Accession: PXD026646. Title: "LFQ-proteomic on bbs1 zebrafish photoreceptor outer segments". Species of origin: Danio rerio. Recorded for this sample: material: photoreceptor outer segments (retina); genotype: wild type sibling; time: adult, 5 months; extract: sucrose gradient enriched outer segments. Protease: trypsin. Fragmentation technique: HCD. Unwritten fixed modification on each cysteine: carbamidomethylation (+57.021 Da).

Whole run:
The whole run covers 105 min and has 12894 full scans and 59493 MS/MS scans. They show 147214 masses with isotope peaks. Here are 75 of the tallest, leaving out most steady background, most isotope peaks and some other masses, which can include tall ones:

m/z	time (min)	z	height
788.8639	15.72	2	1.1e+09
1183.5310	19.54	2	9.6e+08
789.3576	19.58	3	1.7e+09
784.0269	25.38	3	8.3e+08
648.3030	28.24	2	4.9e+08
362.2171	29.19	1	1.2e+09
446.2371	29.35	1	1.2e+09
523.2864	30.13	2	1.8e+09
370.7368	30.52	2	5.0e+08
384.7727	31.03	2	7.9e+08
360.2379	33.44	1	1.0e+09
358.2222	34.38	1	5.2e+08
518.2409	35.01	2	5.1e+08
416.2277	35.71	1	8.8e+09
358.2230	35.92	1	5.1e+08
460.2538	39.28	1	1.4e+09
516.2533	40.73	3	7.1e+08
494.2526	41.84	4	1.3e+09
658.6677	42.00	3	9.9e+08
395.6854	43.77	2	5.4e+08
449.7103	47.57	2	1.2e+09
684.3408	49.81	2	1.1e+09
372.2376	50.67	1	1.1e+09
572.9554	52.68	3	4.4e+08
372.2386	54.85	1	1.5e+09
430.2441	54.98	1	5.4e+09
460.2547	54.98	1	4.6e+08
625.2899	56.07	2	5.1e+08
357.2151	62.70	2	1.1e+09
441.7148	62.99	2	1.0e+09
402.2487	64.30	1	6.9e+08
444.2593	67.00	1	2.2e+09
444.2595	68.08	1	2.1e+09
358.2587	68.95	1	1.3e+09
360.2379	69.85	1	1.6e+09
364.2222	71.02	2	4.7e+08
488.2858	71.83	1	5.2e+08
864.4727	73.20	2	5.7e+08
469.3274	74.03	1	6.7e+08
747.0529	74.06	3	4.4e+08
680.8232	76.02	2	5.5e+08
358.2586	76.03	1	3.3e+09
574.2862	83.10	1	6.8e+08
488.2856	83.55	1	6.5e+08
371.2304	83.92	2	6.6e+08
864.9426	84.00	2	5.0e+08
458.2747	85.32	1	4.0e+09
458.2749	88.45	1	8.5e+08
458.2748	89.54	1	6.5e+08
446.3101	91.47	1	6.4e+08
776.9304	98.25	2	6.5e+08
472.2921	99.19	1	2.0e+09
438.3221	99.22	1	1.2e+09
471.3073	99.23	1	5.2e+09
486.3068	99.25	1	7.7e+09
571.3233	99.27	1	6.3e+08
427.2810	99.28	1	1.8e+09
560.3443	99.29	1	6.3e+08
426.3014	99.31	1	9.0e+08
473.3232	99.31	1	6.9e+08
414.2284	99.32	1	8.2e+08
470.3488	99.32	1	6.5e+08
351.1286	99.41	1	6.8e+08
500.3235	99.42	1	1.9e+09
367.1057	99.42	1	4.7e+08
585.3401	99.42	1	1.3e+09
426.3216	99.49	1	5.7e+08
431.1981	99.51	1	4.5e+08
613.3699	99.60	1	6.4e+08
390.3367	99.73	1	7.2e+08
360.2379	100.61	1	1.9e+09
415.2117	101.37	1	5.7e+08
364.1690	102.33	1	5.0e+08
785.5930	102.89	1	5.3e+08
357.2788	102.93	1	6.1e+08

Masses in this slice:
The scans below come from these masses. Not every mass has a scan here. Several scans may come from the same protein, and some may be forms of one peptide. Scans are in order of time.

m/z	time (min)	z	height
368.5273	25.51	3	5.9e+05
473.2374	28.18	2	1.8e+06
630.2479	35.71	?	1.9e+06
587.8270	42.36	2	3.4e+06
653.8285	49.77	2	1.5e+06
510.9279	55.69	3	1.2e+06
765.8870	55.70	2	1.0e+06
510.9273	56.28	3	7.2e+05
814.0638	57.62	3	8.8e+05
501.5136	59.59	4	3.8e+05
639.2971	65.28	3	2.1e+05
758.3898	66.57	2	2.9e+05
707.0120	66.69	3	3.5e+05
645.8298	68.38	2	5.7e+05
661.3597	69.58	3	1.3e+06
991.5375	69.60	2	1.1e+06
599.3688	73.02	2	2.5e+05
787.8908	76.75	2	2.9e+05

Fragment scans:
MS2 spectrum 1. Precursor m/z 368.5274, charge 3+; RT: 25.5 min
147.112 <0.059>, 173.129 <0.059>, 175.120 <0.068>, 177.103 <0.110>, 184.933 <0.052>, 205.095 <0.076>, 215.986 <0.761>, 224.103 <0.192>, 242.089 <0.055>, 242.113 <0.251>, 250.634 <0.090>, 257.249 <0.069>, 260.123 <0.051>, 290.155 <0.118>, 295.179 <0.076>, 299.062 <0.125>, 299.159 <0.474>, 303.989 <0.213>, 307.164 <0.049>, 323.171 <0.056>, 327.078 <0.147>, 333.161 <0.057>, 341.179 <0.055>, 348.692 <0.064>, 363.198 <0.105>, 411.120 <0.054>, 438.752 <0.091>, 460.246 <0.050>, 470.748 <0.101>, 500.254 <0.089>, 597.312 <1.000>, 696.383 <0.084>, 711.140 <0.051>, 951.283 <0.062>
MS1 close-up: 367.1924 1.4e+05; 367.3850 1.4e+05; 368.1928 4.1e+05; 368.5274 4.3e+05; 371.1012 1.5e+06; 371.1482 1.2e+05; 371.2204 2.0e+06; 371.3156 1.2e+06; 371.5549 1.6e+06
Annotated peaks: 175.12 y1 +R, 363.20 y3 +TS, 500.25 y4 +H, 250.63 y4^2+, 597.31 y5 +P, 299.16 y5^2+, 696.38 y6 +V, 348.69 y6^2+, 205.10 b2 +FG, 290.16 y5-H2O^2+, 177.10 a2, 242.11 int. GTT-H2O, 260.12 int. GTT
ID: FGTTVPHTSR picked at isotope +1, probability 0.99

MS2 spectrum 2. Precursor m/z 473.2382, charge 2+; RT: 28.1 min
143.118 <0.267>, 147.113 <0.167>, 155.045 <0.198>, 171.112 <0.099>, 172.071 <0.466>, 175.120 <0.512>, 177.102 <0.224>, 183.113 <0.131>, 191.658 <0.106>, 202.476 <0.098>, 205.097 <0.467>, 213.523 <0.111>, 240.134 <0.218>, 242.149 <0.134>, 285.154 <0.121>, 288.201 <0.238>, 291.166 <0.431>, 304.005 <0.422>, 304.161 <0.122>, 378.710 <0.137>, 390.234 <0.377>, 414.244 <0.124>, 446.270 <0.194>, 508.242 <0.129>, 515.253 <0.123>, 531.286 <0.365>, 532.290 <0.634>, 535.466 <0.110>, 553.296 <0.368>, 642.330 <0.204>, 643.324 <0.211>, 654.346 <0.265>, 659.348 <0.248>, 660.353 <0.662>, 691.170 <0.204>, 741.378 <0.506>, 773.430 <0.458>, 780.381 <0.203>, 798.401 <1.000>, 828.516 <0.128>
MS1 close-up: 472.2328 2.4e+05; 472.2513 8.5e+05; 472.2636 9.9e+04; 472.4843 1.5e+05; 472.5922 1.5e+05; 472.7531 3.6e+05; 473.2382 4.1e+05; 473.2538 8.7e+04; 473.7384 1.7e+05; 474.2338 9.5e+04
Annotated peaks: 147.11 y1 +K, 291.17 y3 +GS, 390.23 y4 +V, 553.30 y5 +Y, 654.35 y6 +T, 741.38 y7 +S, 798.40 y8 +G, 205.10 b2 +FG, 780.38 y8-H2O, 177.10 a2
ID: FGSTYVGSK, probability 0.99

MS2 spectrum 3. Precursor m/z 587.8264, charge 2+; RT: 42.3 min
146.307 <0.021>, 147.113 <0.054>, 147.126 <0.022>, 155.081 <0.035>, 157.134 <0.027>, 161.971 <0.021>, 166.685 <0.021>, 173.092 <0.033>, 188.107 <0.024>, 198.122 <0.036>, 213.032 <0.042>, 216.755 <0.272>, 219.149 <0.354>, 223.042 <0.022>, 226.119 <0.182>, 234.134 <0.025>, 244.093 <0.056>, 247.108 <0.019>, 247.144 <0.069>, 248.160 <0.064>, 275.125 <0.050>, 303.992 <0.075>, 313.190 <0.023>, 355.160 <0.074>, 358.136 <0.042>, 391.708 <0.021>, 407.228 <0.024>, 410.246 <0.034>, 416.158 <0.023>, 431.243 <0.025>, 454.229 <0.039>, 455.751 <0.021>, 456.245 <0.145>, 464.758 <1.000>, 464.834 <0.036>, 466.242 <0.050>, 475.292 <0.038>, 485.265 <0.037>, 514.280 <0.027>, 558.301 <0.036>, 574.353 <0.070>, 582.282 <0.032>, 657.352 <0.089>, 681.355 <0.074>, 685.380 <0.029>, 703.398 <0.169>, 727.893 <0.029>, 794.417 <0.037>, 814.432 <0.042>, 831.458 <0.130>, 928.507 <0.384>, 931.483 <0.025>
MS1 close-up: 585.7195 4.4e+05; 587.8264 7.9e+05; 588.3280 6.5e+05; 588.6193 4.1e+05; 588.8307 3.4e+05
Annotated peaks: 147.11 y1 +K, 248.16 y2 +T, 475.29 y4 +QV, 574.35 y5 +V, 703.40 y6 +E, 831.46 y7 +Q, 928.51 y8 +P, 464.76 y8^2+, 247.14 b2 +FV, 814.43 y7-NH3, 407.23 y7-H2O^2+, 455.75 y8-H2O^2+, 456.25 y8-NH3^2+, 219.15 a2, 198.12 int. PQ-CO, 226.12 int. PQ, 355.16 int. PQE, 454.23 int. VPQE, 681.36 int. PQEVQV
ID: FVPQEVQVTK, probability 0.99

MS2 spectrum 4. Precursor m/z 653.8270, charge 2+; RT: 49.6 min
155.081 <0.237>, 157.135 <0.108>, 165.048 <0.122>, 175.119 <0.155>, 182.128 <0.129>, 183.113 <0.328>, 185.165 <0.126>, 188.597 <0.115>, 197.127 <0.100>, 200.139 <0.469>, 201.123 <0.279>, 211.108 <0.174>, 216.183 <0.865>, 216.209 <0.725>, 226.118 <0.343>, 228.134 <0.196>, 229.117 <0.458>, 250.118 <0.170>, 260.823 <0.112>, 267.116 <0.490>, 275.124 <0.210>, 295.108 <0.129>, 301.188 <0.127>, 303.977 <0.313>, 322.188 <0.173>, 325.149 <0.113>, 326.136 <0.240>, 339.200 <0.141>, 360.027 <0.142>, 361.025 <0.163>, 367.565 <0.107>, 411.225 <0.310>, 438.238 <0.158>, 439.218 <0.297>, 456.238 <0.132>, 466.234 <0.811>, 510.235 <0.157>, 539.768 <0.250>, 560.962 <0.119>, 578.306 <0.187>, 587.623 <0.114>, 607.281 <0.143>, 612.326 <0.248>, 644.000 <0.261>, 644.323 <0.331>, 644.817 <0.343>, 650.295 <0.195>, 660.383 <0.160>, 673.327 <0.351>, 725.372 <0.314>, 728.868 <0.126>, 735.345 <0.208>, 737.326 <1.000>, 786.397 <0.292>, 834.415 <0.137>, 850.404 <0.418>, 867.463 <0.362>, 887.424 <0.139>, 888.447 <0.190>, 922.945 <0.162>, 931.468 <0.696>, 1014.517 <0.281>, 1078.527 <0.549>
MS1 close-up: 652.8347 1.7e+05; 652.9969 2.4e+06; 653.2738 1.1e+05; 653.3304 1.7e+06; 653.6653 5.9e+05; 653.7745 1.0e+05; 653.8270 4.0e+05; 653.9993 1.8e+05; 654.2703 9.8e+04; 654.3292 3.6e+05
Annotated peaks: 175.12 y1 +R, 607.28 y5, 735.35 y6 +Q, 834.42 y7 +V, 931.47 y8 +P, 466.23 y8^2+, 1078.53 y9 +F, 539.77 y9^2+, 229.12 b2 +EV, 867.46 y8-CH4SO, 211.11 b2-H2O, 201.12 a2, 644.82 prec-H2O^2+
ID: EVFPVQM[+15.9949]EGVR, probability 0.99

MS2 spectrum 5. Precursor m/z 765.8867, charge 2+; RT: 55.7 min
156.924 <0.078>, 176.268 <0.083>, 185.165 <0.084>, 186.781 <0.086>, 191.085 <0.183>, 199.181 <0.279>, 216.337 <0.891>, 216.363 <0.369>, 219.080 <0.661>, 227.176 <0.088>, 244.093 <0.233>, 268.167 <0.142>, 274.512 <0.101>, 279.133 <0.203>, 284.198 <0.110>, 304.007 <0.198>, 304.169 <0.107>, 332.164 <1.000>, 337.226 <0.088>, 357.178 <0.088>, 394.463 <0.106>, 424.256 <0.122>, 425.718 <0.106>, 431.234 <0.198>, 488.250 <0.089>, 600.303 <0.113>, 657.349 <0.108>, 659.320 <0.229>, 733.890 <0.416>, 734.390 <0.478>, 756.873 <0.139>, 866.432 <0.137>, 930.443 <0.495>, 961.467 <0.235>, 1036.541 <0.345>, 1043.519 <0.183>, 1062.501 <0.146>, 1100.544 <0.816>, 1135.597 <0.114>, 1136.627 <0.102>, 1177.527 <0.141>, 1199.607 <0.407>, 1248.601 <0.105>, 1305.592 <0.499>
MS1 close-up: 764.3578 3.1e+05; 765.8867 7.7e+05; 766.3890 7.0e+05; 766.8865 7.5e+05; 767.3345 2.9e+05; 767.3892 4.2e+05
Annotated peaks: 659.32 y5, 930.44 y8 +GVD, 1043.52 y9 +L, 1100.54 y10 +G, 1199.61 y11 +V, 600.30 y11^2+, 219.08 b2 +M[+15.9949]A, 332.16 b3 +L, 431.23 b4 +V, 488.25 b5 +G, 866.43 y8-CH4SO, 1036.54 y10-CH4SO, 268.17 b3-CH4SO, 424.26 b5-CH4SO, 191.09 a2, 304.17 a3, 733.89 prec-CH4SO^2+, 756.87 prec-H2O^2+, 284.20 int. ALV, 734.39 prec-CH4SO^2+ iso1
ID: M[+15.9949]ALVGLGVDHDM[+15.9949]LK, probability 0.90

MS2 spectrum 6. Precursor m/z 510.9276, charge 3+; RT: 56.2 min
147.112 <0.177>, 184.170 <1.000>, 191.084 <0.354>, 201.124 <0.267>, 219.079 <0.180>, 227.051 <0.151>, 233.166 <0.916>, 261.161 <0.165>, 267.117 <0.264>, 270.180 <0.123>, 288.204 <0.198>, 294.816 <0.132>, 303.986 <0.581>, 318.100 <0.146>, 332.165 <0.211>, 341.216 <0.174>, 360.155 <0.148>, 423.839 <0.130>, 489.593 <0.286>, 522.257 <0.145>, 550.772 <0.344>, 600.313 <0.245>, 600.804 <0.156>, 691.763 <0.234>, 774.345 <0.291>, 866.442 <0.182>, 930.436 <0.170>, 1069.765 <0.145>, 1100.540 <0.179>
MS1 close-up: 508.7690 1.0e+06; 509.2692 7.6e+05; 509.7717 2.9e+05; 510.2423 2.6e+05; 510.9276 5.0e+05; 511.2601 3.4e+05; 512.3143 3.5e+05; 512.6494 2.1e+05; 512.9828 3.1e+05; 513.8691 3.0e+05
Same neutral mass as scan 5, at another charge. Shared peaks include scan 5's b2, b3, y8, y10 and y11^2+.
Annotated peaks: 147.11 y1 +K, 522.26 y4 +DM[+15.9949]L, 774.35 y6 +DH, 930.44 y8 +GV, 1100.54 y10 +GL, 550.77 y10^2+, 600.31 y11^2+ +V, 219.08 b2 +M[+15.9949]A, 332.17 b3 +L, 866.44 y8-CH4SO, 191.08 a2, 489.59 prec-CH4SO^3+, 270.18 int. LVG, 341.22 int. ALVG
ID: M[+15.9949]ALVGLGVDHDM[+15.9949]LK, probability 0.99

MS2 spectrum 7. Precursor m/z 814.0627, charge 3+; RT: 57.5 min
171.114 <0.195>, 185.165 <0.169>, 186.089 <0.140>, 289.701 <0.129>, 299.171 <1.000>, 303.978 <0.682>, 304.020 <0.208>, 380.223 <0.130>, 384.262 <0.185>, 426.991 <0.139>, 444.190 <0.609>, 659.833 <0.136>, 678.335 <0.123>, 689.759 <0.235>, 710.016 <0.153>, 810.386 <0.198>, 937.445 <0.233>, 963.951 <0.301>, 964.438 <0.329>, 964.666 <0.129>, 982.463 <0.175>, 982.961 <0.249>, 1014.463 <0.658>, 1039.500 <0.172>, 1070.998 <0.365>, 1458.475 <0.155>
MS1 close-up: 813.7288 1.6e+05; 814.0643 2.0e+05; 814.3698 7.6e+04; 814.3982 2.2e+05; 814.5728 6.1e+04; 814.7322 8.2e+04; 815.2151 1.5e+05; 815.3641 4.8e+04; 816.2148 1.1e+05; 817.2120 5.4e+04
Annotated peaks: 937.45 y8, 963.95 y16^2+, 1014.46 y17^2+ +T, 1071.00 y18^2+ +I, 171.11 b2 +IG, 299.17 b3 +Q, 982.46 y17-CH4SO^2+, 982.96 y17-CH4SO^2+ iso1
ID: IGQITTEQM[+15.9949]HTFVQNNFTSAR picked at isotope +1, probability 0.90

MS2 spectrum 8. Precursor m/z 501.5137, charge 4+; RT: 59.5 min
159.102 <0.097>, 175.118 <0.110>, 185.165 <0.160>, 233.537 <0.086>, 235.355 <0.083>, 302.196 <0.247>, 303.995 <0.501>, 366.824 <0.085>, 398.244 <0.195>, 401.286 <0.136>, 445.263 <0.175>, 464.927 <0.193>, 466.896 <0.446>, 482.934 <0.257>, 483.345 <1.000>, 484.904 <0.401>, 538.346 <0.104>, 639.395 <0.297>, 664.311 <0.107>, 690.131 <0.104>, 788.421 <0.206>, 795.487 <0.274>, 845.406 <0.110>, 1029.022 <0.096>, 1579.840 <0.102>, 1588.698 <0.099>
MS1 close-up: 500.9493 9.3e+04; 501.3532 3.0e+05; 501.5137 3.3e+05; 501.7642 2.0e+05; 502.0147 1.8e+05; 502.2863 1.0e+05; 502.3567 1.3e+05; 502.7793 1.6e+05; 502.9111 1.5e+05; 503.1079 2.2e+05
Annotated peaks: 175.12 y1 +R, 401.29 y3 +LL, 538.35 y4 +H, 639.40 y5 +T, 795.49 y7 +GV, 398.24 y7^2+, 664.31 b6
ID: AGSRYETTDNLGVTHLLR, probability 0.90

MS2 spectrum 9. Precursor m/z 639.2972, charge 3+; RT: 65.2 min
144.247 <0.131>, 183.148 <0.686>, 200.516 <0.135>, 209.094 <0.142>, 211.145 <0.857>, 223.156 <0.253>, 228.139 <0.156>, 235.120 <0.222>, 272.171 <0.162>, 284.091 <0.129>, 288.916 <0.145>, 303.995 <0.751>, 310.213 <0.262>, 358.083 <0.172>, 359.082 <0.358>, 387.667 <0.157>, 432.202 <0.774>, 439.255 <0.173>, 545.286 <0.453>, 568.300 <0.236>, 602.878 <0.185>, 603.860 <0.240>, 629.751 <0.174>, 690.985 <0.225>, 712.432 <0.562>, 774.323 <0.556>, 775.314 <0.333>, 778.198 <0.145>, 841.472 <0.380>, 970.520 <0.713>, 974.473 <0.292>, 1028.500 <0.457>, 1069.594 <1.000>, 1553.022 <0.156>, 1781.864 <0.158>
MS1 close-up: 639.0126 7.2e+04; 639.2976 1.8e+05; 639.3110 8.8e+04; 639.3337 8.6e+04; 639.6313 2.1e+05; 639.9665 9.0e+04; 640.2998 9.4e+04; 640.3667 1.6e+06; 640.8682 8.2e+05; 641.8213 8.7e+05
Annotated peaks: 432.20 y3 +PCR, 545.29 y4 +I, 974.47 y8, 235.12 b2 +PH, 774.32 b6, 387.67 b6^2+, 629.75 b11^2+, 1028.50 y9-NH3
ID: PHFDYNPASDNLIPCR, probability 0.90

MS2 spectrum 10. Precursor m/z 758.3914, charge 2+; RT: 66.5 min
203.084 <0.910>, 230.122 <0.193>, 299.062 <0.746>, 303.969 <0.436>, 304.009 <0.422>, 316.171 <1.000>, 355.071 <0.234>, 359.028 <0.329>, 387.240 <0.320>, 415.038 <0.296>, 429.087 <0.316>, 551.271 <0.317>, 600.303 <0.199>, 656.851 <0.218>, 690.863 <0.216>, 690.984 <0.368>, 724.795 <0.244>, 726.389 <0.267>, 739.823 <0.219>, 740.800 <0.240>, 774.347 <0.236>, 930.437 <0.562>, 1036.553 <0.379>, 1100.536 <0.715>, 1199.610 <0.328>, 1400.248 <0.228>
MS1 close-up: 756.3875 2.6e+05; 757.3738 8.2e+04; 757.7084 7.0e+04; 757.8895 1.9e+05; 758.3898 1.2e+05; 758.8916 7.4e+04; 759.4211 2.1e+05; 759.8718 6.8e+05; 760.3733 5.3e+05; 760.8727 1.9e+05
Annotated peaks: 774.35 y6, 930.44 y8 +GV, 1100.54 y10 +GL, 1199.61 y11 +V, 600.30 y11^2+, 656.85 y12^2+ +L, 203.08 b2 +MA, 316.17 b3 +L
ID: MALVGLGVDHDM[+15.9949]LK picked at isotope +1, probability 0.90

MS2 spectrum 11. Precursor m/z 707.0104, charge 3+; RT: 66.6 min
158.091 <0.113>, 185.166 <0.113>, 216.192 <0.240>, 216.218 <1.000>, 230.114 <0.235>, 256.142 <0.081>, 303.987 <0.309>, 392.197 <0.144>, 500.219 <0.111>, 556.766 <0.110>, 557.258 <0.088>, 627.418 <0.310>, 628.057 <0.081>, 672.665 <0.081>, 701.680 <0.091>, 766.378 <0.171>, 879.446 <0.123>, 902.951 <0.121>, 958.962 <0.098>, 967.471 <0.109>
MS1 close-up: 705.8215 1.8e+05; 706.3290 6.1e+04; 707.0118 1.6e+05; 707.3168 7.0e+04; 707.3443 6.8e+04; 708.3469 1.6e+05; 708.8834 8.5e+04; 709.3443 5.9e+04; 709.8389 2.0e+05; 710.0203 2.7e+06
Annotated peaks: 766.38 y6, 879.45 y7 +I, 902.95 y14^2+, 967.47 y15^2+ +E, 500.22 b8^2+, 556.77 b9^2+ +L, 958.96 y15-NH3^2+, 158.09 a2
ID: NAEFDRHELQIYEEVAR, probability 0.90

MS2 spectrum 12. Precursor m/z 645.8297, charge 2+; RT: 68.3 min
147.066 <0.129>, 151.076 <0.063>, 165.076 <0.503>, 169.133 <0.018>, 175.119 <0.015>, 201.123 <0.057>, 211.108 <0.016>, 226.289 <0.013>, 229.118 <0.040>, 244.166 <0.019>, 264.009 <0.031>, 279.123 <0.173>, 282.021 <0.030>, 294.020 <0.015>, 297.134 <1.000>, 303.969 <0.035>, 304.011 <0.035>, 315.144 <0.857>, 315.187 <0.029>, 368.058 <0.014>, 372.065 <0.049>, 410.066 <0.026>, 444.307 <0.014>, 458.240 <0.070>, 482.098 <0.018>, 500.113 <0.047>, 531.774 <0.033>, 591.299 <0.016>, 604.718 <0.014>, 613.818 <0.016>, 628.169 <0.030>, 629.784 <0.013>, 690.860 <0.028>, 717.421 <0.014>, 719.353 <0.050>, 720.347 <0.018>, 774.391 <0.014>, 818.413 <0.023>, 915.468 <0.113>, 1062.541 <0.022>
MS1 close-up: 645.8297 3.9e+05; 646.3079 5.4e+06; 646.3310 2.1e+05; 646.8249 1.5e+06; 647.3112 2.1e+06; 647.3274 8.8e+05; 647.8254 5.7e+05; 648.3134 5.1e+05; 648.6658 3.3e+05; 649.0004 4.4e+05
Relative to scan 4, this peptide measures about 15.99 Da lighter. Recurring here: that scan's b2 and y1. Moved by the same mass, divided by the ion's charge: that scan's y6 to 719.35, y7 to 818.41, y8 to 915.47, y8^2+ to 458.24, y9 to 1062.54.
Annotated peaks: 175.12 y1 +R, 719.35 y6, 818.41 y7 +V, 915.47 y8 +P, 458.24 y8^2+, 1062.54 y9 +F, 531.77 y9^2+, 229.12 b2 +EV, 211.11 b2-H2O, 201.12 a2
ID: EVFPVQMEGVR, probability 0.90

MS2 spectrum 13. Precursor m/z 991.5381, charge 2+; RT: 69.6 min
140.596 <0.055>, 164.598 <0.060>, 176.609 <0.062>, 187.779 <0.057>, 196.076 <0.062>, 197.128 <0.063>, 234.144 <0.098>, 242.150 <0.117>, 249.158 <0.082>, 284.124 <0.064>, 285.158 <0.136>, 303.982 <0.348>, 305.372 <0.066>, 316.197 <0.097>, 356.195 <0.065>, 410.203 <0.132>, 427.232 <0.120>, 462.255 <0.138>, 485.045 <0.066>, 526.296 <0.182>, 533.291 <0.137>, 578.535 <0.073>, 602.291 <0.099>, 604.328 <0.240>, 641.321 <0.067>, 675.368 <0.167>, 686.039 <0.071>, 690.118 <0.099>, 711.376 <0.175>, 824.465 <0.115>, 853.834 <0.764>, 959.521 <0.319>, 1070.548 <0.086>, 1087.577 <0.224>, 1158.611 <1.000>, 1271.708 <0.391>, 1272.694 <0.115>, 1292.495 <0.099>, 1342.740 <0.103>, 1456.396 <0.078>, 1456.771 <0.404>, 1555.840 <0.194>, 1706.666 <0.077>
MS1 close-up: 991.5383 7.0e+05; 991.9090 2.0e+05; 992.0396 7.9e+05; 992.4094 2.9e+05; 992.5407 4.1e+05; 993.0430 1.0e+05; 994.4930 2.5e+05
Annotated peaks: 234.14 y2 +SK, 462.26 y4 +DL, 533.29 y5 +A, 604.33 y6 +A, 675.37 y7 +A, 959.52 y10 +GNL, 1087.58 y11 +Q, 1158.61 y12 +A, 1271.71 y13 +I, 1342.74 y14 +A, 1456.77 y15 +N, 1555.84 y16 +V, 242.15 b3 +AAV, 427.23 b5 +GQ, 526.30 b6 +V, 711.38 b8 +NA, 824.47 b9 +I, 1070.55 y11-NH3, 410.20 b5-NH3, 285.16 int. VGQ, 356.20 int. AVGQ
ID: AAVGQVNAIAQGNLAAADLSK, probability 0.99

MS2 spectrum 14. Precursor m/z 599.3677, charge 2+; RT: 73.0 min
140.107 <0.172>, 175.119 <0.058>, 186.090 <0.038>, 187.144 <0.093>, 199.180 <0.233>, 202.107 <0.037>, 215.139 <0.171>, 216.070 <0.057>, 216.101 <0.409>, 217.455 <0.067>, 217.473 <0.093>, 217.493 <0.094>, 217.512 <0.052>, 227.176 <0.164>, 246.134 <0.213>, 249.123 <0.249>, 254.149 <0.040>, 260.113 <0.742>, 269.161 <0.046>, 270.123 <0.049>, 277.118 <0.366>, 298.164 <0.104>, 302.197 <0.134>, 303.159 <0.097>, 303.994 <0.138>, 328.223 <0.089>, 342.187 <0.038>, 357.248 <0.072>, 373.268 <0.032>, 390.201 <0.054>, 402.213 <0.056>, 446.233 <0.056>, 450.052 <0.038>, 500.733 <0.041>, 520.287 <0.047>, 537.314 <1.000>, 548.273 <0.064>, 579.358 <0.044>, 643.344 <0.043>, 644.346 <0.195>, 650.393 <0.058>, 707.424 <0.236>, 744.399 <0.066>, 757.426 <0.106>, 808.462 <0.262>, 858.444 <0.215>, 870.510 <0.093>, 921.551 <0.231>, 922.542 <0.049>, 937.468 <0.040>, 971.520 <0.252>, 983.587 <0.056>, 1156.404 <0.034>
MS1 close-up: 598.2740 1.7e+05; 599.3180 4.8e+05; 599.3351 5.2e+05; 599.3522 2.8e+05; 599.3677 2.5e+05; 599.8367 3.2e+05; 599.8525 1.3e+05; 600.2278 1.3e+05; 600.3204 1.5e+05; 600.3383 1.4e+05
Annotated peaks: 175.12 y1 +R, 644.35 y7, 757.43 y8 +I, 870.51 y9 +L, 983.59 y10 +I, 215.14 b2 +TL, 328.22 b3 +I, 187.14 a2
ID: TLILIGAQGVGR, probability 0.90

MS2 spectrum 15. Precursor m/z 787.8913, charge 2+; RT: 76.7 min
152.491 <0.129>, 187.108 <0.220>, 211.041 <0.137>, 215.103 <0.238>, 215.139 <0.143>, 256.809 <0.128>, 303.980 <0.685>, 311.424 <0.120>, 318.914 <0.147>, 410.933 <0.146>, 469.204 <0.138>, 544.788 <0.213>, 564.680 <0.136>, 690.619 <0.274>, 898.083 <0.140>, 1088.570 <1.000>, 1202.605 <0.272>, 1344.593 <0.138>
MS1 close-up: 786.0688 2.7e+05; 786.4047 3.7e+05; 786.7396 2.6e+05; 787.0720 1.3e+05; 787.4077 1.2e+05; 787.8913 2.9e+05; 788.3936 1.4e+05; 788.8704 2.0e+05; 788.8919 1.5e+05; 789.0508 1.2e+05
Annotated peaks: 1088.57 y9, 544.79 y9^2+, 1202.61 y10 +N, 215.10 b2 +DV, 469.20 b5-H2O, 187.11 a2
ID: DVGTNPTELQEMLK, probability 0.60

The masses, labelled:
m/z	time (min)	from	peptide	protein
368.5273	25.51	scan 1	FGTTVPHTSR picked at isotope +1	pals2b
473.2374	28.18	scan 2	FGSTYVGSK	tomm40
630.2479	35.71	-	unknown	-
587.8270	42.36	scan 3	FVPQEVQVTK	uqcrc2b
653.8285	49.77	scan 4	EVFPVQM[+15.9949]EGVR	tomm40
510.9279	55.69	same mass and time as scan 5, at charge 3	M[+15.9949]ALVGLGVDHDM[+15.9949]LK	uqcrc2b
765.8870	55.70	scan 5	M[+15.9949]ALVGLGVDHDM[+15.9949]LK	uqcrc2b
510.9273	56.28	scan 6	M[+15.9949]ALVGLGVDHDM[+15.9949]LK	uqcrc2b
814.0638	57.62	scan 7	IGQITTEQM[+15.9949]HTFVQNNFTSAR picked at isotope +1	uqcrc2b
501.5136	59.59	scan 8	AGSRYETTDNLGVTHLLR	uqcrc2b
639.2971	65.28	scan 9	PHFDYNPASDNLIPCR	pals2b
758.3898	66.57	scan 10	MALVGLGVDHDM[+15.9949]LK picked at isotope +1	uqcrc2b
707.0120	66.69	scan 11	NAEFDRHELQIYEEVAR	pals2b
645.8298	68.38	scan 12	EVFPVQMEGVR	tomm40
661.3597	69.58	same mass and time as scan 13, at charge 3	AAVGQVNAIAQGNLAAADLSK	uqcrc2b
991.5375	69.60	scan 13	AAVGQVNAIAQGNLAAADLSK	uqcrc2b
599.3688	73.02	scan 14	TLILIGAQGVGR	pals2b
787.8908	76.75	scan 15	DVGTNPTELQEMLK (uncertain)	pals2b, if the peptide is right

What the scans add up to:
- Scans 1, 9, 11 and 14: 4 peptides of MAGUK p55 subfamily member 6b isoform X1 (pals2b, A0A8M2BHB1). These scans cover residues 263-278, 356-372, 380-391 and 406-415 of its 580 residues. Scan 15 may belong here too.
- Scans 2, 4 and 12: 2 peptides of Mitochondrial import receptor subunit TOM40 homolog isoform X1 (tomm40, A0A8M6Z1R1). These scans cover residues 91-101 and 130-138 of its 360 residues.
- Scans 3, 5, 6, 7, 8, 10 and 13: 5 peptides of Cytochrome b-c1 complex subunit 2, mitochondrial (uqcrc2b, Q6IQ59). These scans cover residues 34-43, 68-85, 198-232 and 354-374 of its 454 residues.